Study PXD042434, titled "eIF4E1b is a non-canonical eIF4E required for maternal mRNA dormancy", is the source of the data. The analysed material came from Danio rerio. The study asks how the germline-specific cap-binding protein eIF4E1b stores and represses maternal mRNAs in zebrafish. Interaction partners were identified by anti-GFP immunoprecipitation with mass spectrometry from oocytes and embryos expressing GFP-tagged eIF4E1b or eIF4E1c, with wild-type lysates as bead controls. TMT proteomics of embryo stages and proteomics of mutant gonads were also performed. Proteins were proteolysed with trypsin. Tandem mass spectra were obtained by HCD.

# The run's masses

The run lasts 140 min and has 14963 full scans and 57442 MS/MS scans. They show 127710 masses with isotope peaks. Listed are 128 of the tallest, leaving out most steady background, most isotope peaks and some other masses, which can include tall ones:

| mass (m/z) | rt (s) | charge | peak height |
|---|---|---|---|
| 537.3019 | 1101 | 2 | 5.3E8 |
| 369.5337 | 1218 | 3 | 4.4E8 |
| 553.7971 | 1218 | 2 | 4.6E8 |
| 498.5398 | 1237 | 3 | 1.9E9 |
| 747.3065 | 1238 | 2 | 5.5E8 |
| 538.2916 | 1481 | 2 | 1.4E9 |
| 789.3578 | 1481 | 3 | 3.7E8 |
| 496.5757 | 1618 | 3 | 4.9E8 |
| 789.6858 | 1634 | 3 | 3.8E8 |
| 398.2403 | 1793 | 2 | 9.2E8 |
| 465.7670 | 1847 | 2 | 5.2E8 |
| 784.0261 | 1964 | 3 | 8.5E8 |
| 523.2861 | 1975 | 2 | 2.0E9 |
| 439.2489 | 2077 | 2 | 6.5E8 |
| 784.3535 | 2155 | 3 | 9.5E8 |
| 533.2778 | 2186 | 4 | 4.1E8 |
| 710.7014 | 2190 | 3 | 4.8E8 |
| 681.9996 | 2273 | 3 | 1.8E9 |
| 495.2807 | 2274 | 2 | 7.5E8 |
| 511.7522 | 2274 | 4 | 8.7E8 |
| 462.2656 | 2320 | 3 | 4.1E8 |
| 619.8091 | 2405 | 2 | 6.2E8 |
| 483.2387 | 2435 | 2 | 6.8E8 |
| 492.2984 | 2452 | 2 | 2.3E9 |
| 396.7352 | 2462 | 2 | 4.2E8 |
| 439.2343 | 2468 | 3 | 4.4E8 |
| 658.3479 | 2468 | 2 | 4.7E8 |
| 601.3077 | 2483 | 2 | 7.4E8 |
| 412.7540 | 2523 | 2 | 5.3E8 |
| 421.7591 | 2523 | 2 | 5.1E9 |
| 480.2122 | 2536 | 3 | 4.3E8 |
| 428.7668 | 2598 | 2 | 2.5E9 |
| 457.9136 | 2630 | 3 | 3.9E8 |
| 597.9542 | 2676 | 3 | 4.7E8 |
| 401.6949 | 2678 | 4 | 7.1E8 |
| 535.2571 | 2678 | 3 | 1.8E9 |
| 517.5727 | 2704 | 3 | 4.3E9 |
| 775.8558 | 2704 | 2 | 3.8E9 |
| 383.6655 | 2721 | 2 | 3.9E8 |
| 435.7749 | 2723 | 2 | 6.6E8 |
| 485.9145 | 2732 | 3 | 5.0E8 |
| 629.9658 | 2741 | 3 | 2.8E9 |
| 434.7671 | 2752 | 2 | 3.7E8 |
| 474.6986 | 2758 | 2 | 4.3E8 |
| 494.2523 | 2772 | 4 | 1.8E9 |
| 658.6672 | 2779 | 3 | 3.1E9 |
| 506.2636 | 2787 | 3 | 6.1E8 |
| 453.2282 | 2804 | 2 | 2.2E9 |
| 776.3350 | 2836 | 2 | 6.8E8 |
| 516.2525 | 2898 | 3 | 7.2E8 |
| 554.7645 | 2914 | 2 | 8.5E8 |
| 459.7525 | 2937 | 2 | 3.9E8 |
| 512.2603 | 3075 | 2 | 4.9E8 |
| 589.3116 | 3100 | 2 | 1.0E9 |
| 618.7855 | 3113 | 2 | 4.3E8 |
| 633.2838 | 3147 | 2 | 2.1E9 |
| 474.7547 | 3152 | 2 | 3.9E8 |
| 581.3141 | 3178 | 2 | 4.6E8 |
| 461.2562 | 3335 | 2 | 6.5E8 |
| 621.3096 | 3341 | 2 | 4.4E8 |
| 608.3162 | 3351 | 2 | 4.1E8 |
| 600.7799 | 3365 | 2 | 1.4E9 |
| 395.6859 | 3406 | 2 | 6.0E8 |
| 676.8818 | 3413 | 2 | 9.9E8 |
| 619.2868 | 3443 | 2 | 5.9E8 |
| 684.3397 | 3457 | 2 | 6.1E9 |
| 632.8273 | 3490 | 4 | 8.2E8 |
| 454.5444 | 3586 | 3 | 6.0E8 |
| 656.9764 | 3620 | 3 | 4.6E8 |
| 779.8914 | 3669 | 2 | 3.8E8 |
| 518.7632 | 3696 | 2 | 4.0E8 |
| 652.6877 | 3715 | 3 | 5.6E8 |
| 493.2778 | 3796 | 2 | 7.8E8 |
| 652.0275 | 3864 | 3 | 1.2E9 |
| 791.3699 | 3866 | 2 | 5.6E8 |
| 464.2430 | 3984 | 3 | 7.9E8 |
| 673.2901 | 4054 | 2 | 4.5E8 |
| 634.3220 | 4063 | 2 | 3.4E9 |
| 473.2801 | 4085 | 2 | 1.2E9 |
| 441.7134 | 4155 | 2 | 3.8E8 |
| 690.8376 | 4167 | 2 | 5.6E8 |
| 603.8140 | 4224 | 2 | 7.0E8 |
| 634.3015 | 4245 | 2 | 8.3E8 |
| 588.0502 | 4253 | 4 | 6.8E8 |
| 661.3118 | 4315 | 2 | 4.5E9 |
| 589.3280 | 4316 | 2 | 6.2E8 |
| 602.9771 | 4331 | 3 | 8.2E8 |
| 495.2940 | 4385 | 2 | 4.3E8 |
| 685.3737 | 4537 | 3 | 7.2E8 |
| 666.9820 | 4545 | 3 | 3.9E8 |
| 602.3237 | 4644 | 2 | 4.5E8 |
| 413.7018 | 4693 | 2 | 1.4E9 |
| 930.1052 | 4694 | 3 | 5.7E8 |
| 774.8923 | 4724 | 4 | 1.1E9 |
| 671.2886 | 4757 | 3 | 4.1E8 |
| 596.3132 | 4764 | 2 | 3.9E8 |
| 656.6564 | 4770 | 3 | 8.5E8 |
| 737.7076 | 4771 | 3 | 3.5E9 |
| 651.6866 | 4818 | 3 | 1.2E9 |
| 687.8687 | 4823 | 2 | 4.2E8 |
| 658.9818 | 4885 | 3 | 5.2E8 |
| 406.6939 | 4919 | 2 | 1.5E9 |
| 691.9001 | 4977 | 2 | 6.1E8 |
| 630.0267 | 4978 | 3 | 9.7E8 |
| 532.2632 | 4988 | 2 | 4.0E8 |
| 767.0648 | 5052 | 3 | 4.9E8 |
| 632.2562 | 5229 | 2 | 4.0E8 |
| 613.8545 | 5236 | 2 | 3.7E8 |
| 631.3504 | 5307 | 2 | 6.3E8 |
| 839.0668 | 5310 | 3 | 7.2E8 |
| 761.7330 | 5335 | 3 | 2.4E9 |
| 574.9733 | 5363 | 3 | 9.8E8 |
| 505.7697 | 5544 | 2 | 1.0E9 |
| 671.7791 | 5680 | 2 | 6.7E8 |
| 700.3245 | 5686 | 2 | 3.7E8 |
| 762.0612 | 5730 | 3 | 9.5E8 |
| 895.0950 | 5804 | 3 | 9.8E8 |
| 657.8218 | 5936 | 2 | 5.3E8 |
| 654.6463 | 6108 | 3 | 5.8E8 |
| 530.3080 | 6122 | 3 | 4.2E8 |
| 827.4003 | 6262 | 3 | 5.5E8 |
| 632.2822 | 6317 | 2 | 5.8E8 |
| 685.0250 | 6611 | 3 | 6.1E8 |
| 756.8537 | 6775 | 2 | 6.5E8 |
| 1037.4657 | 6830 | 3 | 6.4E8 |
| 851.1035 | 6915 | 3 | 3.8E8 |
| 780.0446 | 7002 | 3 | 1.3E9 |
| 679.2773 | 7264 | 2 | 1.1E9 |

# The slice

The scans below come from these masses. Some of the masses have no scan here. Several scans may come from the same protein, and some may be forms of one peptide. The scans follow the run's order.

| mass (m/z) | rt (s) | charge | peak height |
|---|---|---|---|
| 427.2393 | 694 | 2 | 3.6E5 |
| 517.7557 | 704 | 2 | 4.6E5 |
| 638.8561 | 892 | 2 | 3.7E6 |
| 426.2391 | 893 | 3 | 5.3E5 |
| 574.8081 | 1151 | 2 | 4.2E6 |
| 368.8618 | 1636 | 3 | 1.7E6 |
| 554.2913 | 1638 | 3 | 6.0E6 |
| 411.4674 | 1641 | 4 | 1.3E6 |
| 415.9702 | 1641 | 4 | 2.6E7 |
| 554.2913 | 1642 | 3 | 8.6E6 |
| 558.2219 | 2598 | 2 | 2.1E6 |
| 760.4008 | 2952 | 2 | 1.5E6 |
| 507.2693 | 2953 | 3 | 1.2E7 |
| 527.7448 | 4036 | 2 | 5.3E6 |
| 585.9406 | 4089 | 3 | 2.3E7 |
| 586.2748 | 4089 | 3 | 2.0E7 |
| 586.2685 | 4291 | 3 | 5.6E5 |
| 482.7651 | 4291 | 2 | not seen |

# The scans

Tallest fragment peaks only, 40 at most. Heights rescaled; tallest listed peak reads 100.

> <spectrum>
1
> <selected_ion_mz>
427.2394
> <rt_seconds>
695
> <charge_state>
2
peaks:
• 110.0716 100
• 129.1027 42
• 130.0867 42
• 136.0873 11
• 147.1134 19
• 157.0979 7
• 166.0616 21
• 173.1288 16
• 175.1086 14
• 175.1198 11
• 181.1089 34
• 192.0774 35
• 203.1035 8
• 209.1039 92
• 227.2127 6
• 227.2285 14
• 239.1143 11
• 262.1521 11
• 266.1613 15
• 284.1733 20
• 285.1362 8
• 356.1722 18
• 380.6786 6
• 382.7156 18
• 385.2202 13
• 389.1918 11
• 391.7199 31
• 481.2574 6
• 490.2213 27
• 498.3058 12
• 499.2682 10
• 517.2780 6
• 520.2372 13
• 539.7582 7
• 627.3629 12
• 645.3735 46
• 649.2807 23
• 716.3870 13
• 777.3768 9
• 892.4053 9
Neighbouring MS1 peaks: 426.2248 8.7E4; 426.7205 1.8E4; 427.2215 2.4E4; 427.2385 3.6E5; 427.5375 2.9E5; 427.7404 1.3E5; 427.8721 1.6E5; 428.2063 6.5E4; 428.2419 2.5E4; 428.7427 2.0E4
Interpretation: AHFLTHK, probability 0.80 or AHFITHK, probability 0.20
Source protein: Unconventional myosin-Ic (myo1cb, A0A286Y9H2)
What each peak is, taking the likeliest candidate:
y1	147.1134
y2	284.1733
y3	385.2202
y4	498.3058
y5	645.3735
y6 2+	391.7199
b2	209.1039
b3	356.1722
y1-H2O	129.1027
y1-NH3	130.0867
y2-H2O	266.1613
y5-H2O	627.3629
y6-H2O 2+	382.7156
a2	181.1089
internal TH	239.1143
internal HF	285.1362
internal HFLT	499.2682
imm. H	110.0716

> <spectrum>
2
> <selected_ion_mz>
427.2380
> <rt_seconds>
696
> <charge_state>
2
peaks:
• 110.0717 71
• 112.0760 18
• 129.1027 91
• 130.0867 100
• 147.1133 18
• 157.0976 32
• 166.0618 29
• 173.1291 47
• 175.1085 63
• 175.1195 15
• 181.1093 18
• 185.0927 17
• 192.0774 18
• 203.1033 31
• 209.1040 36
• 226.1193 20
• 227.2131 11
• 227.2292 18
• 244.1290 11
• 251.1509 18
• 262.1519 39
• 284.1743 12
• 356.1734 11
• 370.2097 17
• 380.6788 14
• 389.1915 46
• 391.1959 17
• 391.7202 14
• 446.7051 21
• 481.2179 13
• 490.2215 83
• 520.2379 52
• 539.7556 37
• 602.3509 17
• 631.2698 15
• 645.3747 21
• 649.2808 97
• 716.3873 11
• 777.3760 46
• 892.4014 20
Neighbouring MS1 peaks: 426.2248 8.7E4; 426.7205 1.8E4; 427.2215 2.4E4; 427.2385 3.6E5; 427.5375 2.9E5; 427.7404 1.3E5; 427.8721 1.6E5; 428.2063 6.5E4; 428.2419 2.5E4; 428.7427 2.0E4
Interpretation: AHFLTHK, probability 0.80 or AHFITHK, probability 0.20
Source protein: Unconventional myosin-Ic (myo1cb, A0A286Y9H2)
What each peak is, taking the likeliest candidate:
y1	147.1133
y2	284.1743
y5	645.3747
y6 2+	391.7202
b2	209.1040
b3	356.1734
y1-H2O	129.1027
y1-NH3	130.0867
a2	181.1093
imm. H	110.0717

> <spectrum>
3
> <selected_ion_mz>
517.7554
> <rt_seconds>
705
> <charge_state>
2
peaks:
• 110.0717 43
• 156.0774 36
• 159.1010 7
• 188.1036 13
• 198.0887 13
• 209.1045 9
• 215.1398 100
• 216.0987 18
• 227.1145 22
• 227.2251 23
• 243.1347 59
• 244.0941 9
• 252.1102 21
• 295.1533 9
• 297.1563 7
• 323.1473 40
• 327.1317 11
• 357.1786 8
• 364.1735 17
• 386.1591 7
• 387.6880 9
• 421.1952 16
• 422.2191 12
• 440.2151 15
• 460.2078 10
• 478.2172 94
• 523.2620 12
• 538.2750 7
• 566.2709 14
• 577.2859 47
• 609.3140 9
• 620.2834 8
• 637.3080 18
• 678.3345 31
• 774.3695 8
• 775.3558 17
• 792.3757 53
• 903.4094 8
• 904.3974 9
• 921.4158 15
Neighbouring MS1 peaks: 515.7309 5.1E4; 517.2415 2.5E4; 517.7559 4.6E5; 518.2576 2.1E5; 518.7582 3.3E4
Interpretation: LENTVGGHAH, probability 0.99
Source protein: Unconventional myosin-Ic (myo1cb, A0A286Y9H2)
What each peak is:
y1	156.0774
y2	227.1145
y3	364.1735
y4	421.1952
y5	478.2172
y6	577.2859
y7	678.3345
y8	792.3757
y9	921.4158
b2	243.1347
b3	357.1786
y2-H2O	209.1045
y8-H2O	774.3695
y8-NH3	775.3558
y8-H2O 2+	387.6880
y9-H2O	903.4094
y9-NH3	904.3974
a2	215.1398
internal NT-CO	188.1036
internal NT-H2O	198.0887
internal NT	216.0987
internal EN	244.0941
internal GGH	252.1102
internal GGHA	323.1473
imm. H	110.0717

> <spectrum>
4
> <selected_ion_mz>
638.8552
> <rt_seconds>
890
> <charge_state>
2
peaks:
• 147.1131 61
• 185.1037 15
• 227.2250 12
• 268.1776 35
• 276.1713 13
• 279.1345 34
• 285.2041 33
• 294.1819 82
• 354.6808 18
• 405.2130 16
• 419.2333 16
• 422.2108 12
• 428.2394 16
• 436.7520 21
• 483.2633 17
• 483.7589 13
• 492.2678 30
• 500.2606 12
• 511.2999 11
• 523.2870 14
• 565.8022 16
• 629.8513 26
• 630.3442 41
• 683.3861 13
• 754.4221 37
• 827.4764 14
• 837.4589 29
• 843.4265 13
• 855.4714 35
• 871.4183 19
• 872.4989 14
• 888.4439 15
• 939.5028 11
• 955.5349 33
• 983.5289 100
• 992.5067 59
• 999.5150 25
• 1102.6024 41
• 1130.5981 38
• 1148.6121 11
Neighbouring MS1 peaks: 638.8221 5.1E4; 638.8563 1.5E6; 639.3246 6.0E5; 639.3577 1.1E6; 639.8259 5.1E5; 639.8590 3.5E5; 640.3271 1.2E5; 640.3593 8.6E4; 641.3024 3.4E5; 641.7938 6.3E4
Interpretation: KRPETAATQFK, probability 0.99
Source protein: Unconventional myosin-Ic (myo1cb, A0A286Y9H2)
What each peak is:
y1	147.1131
y2	294.1819
y4	523.2870
y9	992.5067
y10	1148.6121
b2	285.2041
b4	511.2999
b6	683.3861
b7	754.4221
b8	855.4714
b8 2+	428.2394
b9	983.5289
b9 2+	492.2678
b10	1130.5981
b10 2+	565.8022
y2-H2O	276.1713
y3-NH3	405.2130
b2-NH3	268.1776
b8-H2O	837.4589
b8-H2O 2+	419.2333
b9-H2O 2+	483.2633
b9-NH3 2+	483.7589
a8	827.4764
a9	955.5349
a10	1102.6024
parent-H2O 2+	629.8513
parent-NH3 2+	630.3442

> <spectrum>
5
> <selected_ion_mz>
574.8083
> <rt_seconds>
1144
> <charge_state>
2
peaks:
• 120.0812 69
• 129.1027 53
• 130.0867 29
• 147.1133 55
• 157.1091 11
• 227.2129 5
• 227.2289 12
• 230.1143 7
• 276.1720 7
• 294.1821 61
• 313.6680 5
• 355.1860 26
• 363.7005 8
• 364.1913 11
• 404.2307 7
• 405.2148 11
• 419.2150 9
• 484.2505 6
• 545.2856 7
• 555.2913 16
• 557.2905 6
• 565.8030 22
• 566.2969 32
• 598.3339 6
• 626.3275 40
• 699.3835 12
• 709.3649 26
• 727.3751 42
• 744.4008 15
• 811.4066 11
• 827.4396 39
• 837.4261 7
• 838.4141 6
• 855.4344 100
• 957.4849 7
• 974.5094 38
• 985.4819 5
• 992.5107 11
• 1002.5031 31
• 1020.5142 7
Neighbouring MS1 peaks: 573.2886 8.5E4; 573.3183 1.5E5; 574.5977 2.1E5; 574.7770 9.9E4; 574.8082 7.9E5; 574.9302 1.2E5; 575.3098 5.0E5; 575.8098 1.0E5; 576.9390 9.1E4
Against scan 4, this peptide measures about 128.09 Da lighter. Recurring here: scan 4's y1, y2 and y9. Shifted by that mass, divided by the ion's charge: that scan's b6 to 555.2913 (b5 here), b7 to 626.3275 (b6 here), b8 to 727.3751 (b7 here), b8 2+ to 364.1913 (b7 2+ here), b9 to 855.4344 (b8 here).
Interpretation: RPETAATQFK, probability 0.99
Source protein: Unconventional myosin-Ic (myo1cb, A0A286Y9H2)
What each peak is:
y1	147.1133
y2	294.1821
y9	992.5107
b4	484.2505
b5	555.2913
b6	626.3275
b6 2+	313.6680
b7	727.3751
b7 2+	364.1913
b8	855.4344
b9	1002.5031
y1-H2O	129.1027
y1-NH3	130.0867
y2-H2O	276.1720
y3-H2O	404.2307
y3-NH3	405.2148
b7-H2O	709.3649
b7-H2O 2+	355.1860
b8-H2O	837.4261
b8-NH3	838.4141
b8-H2O 2+	419.2150
b9-NH3	985.4819
a6	598.3339
a7	699.3835
a8	827.4396
a9	974.5094
parent-H2O 2+	565.8030
parent-NH3 2+	566.2969
internal TQ	230.1143
imm. F	120.0812

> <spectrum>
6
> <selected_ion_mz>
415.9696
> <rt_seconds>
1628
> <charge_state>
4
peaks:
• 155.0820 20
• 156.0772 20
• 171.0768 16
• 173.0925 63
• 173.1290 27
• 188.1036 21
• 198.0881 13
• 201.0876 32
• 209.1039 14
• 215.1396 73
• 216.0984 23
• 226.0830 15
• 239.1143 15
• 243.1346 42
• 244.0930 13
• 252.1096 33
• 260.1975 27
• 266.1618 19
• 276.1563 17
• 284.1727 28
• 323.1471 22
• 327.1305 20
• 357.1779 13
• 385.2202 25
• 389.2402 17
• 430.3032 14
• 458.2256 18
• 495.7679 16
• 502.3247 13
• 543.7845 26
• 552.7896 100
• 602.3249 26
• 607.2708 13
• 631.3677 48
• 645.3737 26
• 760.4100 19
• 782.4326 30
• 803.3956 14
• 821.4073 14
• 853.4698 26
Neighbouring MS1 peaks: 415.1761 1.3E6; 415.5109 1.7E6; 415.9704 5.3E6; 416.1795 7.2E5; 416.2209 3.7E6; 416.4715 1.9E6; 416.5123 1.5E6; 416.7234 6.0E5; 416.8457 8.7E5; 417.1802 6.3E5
Compared with scan 3, this peptide measures about 626.35 Da heavier. The peaks in common include scan 3's b2 and b3. Moved by the same mass: scan 3's y1 to 782.4326 (y6 here), y2 to 853.4698 (y7 here).
Interpretation: LENTVGGHAHFLTHK, probability 0.99
Source protein: Unconventional myosin-Ic (myo1cb, A0A286Y9H2)
What each peak is:
y2	284.1727
y3	385.2202
y5	645.3737
y6	782.4326
y7	853.4698
y8 2+	495.7679
y10 2+	552.7896
y11 2+	602.3249
b2	243.1346
b3	357.1779
b4	458.2256
y2-H2O	266.1618
y10-H2O 2+	543.7845
a2	215.1396
internal NT-CO	188.1036
internal NT-H2O	198.0881
internal HA	209.1039
internal NT	216.0984
internal EN-H2O	226.0830
internal TH	239.1143
internal EN	244.0930
internal GGH	252.1096
internal GGHA	323.1471

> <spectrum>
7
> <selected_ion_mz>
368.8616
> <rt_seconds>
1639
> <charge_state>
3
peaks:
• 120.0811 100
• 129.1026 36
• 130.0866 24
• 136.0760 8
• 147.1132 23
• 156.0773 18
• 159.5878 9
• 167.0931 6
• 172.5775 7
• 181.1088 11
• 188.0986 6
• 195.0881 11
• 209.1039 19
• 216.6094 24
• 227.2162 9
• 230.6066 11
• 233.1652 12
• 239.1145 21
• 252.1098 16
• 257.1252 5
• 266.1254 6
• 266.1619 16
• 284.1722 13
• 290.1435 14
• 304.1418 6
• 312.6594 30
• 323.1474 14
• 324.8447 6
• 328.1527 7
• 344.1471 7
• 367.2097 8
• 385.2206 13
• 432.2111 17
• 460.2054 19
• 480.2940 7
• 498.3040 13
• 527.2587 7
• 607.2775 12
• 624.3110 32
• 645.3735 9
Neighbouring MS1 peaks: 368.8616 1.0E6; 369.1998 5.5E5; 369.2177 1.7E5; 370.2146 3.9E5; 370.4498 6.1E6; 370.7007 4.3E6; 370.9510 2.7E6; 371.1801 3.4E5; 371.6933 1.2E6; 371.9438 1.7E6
Compared with scan 6, the neutral mass is about 556.29 Da lighter. The peaks in common include scan 6's y2, y3 and y5.
Interpretation: GGHAHFLTHK, probability 0.80 or GGHAHFITHK, probability 0.20
Source protein: Unconventional myosin-Ic (myo1cb, A0A286Y9H2)
What each peak is, taking the likeliest candidate:
y1	147.1132
y2	284.1722
y3	385.2206
y4	498.3040
y5	645.3735
b3	252.1098
b4	323.1474
b5	460.2054
b5 2+	230.6066
b6	607.2775
b6 2+	304.1418
y1-H2O	129.1026
y1-NH3	130.0866
y2-H2O	266.1619
y3-H2O	367.2097
y4-H2O	480.2940
a5	432.2111
internal GH-CO	167.0931
internal HA-CO	181.1088
internal GH	195.0881
internal HA	209.1039
internal TH	239.1145
internal GHA	266.1254
imm. F	120.0811

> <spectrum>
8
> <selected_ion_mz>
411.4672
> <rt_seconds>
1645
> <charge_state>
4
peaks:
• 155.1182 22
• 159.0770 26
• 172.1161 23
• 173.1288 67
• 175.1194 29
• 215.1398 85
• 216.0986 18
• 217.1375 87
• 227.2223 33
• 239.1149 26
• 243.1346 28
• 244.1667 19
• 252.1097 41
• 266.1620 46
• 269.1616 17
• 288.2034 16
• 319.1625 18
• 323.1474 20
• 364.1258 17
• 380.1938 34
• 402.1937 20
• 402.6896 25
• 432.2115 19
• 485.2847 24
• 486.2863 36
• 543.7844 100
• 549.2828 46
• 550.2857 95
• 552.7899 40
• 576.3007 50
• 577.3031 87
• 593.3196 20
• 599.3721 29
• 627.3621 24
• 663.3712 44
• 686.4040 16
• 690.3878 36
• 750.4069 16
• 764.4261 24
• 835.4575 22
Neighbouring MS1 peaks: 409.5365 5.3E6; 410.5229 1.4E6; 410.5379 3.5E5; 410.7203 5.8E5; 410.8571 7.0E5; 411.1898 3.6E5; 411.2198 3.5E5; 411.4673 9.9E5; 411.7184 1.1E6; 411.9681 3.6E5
Interpretation: LENTVGGHAHFLT[Dehydrated]HK, probability 0.35
Source protein: Unconventional myosin-Ic (myo1cb, A0A286Y9H2), if the peptide is right
What each peak is:
y5	627.3621
y6	764.4261
y7	835.4575
y10 2+	543.7844
y11 2+	593.3196
b2	243.1346
y2-H2O	266.1620
a2	215.1398
internal GGH	252.1097
internal GGHA	323.1474

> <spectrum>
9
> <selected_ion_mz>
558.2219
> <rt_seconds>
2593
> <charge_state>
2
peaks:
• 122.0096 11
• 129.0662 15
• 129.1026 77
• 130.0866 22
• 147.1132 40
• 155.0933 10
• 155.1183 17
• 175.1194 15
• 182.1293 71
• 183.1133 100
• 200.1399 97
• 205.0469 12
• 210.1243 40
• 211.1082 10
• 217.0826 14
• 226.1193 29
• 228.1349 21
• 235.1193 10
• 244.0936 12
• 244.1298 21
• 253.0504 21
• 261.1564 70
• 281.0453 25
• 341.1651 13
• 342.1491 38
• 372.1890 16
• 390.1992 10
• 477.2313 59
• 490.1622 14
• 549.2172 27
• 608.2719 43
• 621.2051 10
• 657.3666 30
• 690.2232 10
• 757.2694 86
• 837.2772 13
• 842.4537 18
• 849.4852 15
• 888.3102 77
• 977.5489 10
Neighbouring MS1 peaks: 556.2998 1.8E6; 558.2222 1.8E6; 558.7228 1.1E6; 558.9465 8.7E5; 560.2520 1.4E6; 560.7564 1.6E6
Interpretation: QVMC[+45.9877]MSENK, probability 0.90
Source protein: Unconventional myosin-Ic (myo1cb, A0A286Y9H2)
What each peak is:
y1	147.1132
y2	261.1564
y3	390.1992
y4	477.2313
y5	608.2719
y6	757.2694
y7	888.3102
b2	228.1349
y1-H2O	129.1026
y1-NH3	130.0866
y2-NH3	244.1298
y3-H2O	372.1890
b2-H2O	210.1243
b2-NH3	211.1082
b3-H2O	341.1651
b3-NH3	342.1491
b4-H2O	490.1622
b5-H2O	621.2051
b7-H2O	837.2772
a2	200.1399
parent-H2O 2+	549.2172
internal SE	217.0826
internal EN	244.0936
internal MC[+45.9877]-CO	253.0504
internal MC[+45.9877]	281.0453

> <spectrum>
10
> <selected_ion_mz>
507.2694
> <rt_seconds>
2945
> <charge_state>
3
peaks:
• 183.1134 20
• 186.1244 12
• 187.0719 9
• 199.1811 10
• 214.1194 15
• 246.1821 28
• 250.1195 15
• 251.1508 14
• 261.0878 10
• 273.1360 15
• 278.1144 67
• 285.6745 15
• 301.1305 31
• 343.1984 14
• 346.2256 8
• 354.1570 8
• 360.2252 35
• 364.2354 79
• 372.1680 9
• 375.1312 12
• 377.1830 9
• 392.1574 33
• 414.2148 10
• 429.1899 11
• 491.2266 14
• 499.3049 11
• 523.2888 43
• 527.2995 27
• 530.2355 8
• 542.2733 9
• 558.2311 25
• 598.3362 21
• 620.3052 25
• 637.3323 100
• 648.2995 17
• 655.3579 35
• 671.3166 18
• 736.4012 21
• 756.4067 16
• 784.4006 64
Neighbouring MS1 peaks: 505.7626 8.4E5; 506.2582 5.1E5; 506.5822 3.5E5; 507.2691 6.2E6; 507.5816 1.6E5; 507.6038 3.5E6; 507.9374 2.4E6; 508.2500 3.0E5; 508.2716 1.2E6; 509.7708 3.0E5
Interpretation: LIHYAGEVNYNVK, probability 0.99
Source protein: Unconventional myosin-Ic (myo1cb, A0A286Y9H2)
What each peak is:
y2	246.1821
y3	360.2252
y4	523.2888
y5	637.3323
y6	736.4012
b3	364.2354
b4	527.2995
b5	598.3362
b6	655.3579
b7	784.4006
y3-NH3	343.1984
y5-NH3	620.3052
b3-H2O	346.2256
a2	199.1811
a4	499.3049
a7	756.4067
internal VN-CO	186.1244
internal GE	187.0719
internal VN	214.1194
internal NY-CO	250.1195
internal IH	251.1508
internal HY-CO	273.1360
internal NY	278.1144
internal HY	301.1305
internal HYA	372.1680
internal VNY	377.1830
internal NYN	392.1574
internal IHY	414.2148
internal HYAG	429.1899
internal VNYN	491.2266

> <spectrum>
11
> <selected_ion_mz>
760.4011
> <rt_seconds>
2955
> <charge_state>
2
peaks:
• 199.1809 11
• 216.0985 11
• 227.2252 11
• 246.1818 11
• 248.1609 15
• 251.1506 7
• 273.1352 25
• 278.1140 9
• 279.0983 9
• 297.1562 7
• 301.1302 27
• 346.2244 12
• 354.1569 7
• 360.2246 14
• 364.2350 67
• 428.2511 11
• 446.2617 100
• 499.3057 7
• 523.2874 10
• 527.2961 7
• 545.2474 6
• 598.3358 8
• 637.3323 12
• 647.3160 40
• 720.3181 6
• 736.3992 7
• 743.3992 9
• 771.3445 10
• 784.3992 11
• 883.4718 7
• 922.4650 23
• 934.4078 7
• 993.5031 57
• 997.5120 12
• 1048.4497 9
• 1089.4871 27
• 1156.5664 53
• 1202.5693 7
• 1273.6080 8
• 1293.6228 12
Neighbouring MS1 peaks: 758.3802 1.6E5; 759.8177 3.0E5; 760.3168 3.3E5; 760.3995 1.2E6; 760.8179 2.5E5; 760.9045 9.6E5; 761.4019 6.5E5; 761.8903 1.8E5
The same neutral mass as scan 10, in a different charge state and at about the same time. Recurring here: scan 10's b4, b5, b7, y2, y3, y4, y5 and y6.
Interpretation: LIHYAGEVNYNVK, probability 0.99
Source protein: Unconventional myosin-Ic (myo1cb, A0A286Y9H2)
What each peak is:
y2	246.1818
y3	360.2246
y4	523.2874
y5	637.3323
y6	736.3992
y8	922.4650
y9	993.5031
y10	1156.5664
y11	1293.6228
y11 2+	647.3160
b3	364.2350
b4	527.2961
b5	598.3358
b7	784.3992
b8	883.4718
b9	997.5120
b3-H2O	346.2244
a2	199.1809
a4	499.3057
internal IH	251.1506
internal HY-CO	273.1352
internal NY	278.1140
internal HY	301.1302

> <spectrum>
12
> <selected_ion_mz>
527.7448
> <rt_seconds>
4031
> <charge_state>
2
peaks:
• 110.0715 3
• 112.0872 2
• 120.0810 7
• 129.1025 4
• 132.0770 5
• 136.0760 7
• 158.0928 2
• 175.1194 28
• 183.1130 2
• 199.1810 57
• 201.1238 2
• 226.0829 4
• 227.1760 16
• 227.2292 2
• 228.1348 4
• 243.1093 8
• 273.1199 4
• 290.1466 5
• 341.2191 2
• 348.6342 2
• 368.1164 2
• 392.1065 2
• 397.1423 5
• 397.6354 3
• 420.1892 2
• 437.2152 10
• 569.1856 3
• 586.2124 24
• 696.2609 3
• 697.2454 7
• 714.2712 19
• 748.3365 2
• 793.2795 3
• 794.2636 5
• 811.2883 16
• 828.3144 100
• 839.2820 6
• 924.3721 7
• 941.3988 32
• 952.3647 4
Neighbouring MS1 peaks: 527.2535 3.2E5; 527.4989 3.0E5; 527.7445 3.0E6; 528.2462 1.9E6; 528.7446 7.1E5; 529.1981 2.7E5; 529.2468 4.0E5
Interpretation: ILNQC[+45.9877]FDR, probability 0.90
Source protein: Unconventional myosin-Ic (myo1cb, A0A286Y9H2)
What each peak is:
y1	175.1194
y2	290.1466
y3	437.2152
y4	586.2124
y5	714.2712
y6	828.3144
y7	941.3988
b2	227.1760
b3	341.2191
y1-NH3	158.0928
y2-NH3	273.1199
y3-NH3	420.1892
y4-NH3	569.1856
y5-H2O	696.2609
y5-NH3	697.2454
y5-H2O 2+	348.6342
y6-NH3	811.2883
y7-NH3	924.3721
a2	199.1810
internal LN	228.1348
internal NQ	243.1093
internal NQC[+45.9877]	392.1065
imm. R-NH3	112.0872
imm. F	120.0810

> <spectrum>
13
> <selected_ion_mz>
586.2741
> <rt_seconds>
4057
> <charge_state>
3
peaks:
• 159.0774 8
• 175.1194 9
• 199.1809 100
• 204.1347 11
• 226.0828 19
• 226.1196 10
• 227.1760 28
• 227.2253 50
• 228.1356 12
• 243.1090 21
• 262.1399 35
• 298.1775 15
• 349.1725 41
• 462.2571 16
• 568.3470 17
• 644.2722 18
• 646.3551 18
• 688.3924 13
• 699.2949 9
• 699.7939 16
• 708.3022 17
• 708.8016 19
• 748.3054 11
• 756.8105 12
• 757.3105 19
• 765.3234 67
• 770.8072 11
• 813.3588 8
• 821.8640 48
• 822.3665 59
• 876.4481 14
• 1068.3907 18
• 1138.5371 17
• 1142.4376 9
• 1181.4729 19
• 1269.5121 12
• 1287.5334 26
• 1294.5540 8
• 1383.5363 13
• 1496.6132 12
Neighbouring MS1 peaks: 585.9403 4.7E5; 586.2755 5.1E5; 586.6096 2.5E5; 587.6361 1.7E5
Interpretation: ILNQC[+45.9877]FDREELSDK isolated at M+1, probability 0.90
Source protein: Unconventional myosin-Ic (myo1cb, A0A286Y9H2)
What each peak is:
y2	262.1399
y3	349.1725
y4	462.2571
y7	876.4481
y9	1138.5371
y10	1287.5334
y10 2+	644.2722
y11 2+	708.3022
y12 2+	765.3234
y13 2+	821.8640
b2	227.1760
b10	1294.5540
y11-H2O 2+	699.2949
y11-NH3 2+	699.7939
y12-NH3 2+	756.8105
y13-NH3 2+	813.3588
a2	199.1809
internal LN	228.1356
internal NQ	243.1090
y11 2+ isotope	708.8016
y12-NH3 2+ isotope	757.3105
y13 2+ isotope	822.3665

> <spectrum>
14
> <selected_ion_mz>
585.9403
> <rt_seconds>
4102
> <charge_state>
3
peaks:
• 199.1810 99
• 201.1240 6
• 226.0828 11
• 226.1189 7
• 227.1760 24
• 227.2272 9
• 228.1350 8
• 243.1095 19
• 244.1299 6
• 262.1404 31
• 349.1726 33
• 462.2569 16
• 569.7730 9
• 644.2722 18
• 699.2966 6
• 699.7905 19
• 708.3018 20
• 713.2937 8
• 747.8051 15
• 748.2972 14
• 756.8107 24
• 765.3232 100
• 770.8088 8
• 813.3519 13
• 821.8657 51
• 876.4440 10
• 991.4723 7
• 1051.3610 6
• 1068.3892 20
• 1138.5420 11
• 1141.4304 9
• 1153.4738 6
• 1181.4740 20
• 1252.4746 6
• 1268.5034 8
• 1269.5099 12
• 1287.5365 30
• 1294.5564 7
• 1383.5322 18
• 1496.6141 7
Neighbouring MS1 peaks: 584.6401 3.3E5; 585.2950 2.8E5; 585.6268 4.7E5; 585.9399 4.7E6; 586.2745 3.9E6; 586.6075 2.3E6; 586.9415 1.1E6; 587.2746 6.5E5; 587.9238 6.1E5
Compared with scan 12, this peptide measures about 701.32 Da heavier. The peaks in common include that scan's b2. Shifted by that mass: that scan's y1 to 876.4440 (y7 here), y2 to 991.4723 (y8 here), y3 to 1138.5420 (y9 here), y4 to 1287.5365 (y10 here).
Interpretation: ILNQC[+45.9877]FDREELSDK, probability 0.90
Source protein: Unconventional myosin-Ic (myo1cb, A0A286Y9H2)
What each peak is:
y2	262.1404
y3	349.1726
y4	462.2569
y7	876.4440
y8	991.4723
y9	1138.5420
y9 2+	569.7730
y10	1287.5365
y10 2+	644.2722
y11 2+	708.3018
y12 2+	765.3232
y13 2+	821.8657
b2	227.1760
b10	1294.5564
y2-H2O	244.1299
y11-H2O 2+	699.2966
y11-NH3 2+	699.7905
y12-NH3 2+	756.8107
y13-NH3 2+	813.3519
a2	199.1810
internal LS	201.1240
internal LN	228.1350
internal NQ	243.1095

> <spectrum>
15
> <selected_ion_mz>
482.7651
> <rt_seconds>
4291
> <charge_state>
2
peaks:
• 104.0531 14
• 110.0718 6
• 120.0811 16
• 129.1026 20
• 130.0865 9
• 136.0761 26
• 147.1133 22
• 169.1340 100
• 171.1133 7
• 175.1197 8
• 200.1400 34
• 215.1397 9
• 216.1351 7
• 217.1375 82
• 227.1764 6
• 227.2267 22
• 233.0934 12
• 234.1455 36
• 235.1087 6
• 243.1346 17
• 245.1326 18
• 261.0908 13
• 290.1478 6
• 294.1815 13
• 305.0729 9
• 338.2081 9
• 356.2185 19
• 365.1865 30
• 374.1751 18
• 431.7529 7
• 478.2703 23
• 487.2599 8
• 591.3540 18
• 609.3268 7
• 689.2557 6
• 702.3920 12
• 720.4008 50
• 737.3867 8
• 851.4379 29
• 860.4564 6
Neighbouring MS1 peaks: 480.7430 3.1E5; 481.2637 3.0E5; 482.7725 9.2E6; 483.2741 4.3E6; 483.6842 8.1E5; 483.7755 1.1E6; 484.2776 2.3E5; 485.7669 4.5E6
Interpretation: LMEILMSK, probability 0.99
Source protein: Unconventional myosin-Ic (myo1cb, A0A286Y9H2)
What each peak is:
y1	147.1133
y2	234.1455
y3	365.1865
y4	478.2703
y5	591.3540
y6	720.4008
y7	851.4379
b2	245.1326
b3	374.1751
b4	487.2599
y1-H2O	129.1026
y1-NH3	130.0865
y2-H2O	216.1351
y6-H2O	702.3920
a2	217.1375
internal EI-CO	215.1397
internal IL	227.1764
internal EI	243.1346
internal ME	261.0908
internal EIL-H2O	338.2081
internal EIL	356.2185
imm. M	104.0531

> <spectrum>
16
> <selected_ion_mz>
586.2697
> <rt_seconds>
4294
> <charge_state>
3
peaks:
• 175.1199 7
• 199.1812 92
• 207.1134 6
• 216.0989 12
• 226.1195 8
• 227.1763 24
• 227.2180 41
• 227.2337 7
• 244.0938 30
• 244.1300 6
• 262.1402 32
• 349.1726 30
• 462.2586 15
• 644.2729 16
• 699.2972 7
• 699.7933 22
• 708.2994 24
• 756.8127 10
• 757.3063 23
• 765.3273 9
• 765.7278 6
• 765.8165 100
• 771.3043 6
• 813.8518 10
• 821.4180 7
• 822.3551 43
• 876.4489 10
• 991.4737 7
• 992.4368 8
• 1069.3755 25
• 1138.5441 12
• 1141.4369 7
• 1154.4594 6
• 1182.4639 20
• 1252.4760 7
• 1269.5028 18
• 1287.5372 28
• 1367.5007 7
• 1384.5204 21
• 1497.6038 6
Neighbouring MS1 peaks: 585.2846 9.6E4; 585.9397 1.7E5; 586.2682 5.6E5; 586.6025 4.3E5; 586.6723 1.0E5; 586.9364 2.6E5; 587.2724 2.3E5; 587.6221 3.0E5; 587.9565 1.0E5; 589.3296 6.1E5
Compared with scan 14, this peptide measures about 0.99 Da heavier. Shared peaks include scan 14's y3, y4, y7, y8, y9, y10, y10 2+ and y11 2+. Moved by the same mass, divided by the ion's charge: scan 14's y12 2+ to 765.8165, y13 2+ to 822.3551.
Interpretation: ILN[+0.9840]QC[+45.9877]FDREELSDK, probability 0.85
Source protein: Unconventional myosin-Ic (myo1cb, A0A286Y9H2)
What each peak is:
y2	262.1402
y3	349.1726
y4	462.2586
y7	876.4489
y8	991.4737
y9	1138.5441
y10	1287.5372
y10 2+	644.2729
y11 2+	708.2994
y12 2+	765.8165
y13 2+	822.3551
b2	227.1763
y2-H2O	244.1300
y11-H2O 2+	699.2972
y11-NH3 2+	699.7933
y12-H2O 2+	756.8127
y12-NH3 2+	757.3063
y13-NH3 2+	813.8518
a2	199.1812
internal N[+0.9840]Q-CO	216.0989
internal N[+0.9840]Q	244.0938

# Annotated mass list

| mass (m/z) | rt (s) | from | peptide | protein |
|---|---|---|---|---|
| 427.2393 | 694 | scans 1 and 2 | AHFLTHK (I or L uncertain) | myo1cb |
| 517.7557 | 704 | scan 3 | LENTVGGHAH | myo1cb |
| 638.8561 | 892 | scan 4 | KRPETAATQFK | myo1cb |
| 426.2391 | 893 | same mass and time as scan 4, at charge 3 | KRPETAATQFK | myo1cb |
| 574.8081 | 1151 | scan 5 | RPETAATQFK | myo1cb |
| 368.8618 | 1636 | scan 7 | GGHAHFLTHK (I or L uncertain) | myo1cb |
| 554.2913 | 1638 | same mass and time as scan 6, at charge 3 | LENTVGGHAHFLTHK | myo1cb |
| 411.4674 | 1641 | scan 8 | LENTVGGHAHFLT[Dehydrated]HK (only a guess) | myo1cb, if the peptide is right |
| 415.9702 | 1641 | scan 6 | LENTVGGHAHFLTHK | myo1cb |
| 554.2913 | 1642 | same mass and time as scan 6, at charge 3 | LENTVGGHAHFLTHK | myo1cb |
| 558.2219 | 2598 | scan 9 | QVMC[+45.9877]MSENK | myo1cb |
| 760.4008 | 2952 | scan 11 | LIHYAGEVNYNVK | myo1cb |
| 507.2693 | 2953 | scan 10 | LIHYAGEVNYNVK | myo1cb |
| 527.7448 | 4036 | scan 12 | ILNQC[+45.9877]FDR | myo1cb |
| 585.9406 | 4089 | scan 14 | ILNQC[+45.9877]FDREELSDK | myo1cb |
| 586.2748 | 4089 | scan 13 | ILNQC[+45.9877]FDREELSDK isolated at M+1 | myo1cb |
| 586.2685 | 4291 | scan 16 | ILN[+0.9840]QC[+45.9877]FDREELSDK | myo1cb |
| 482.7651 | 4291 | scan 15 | LMEILMSK | myo1cb |

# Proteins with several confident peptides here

- Scans 1, 2, 3, 4, 5, 6, 7, 9, 10, 11, 12, 13, 14, 15 and 16: 11 peptides of Unconventional myosin-Ic (myo1cb, A0A286Y9H2). These scans cover residues 519-533, 550-562, 578-611 and 617-624 of its 1069 residues. Scan 8 may belong here too.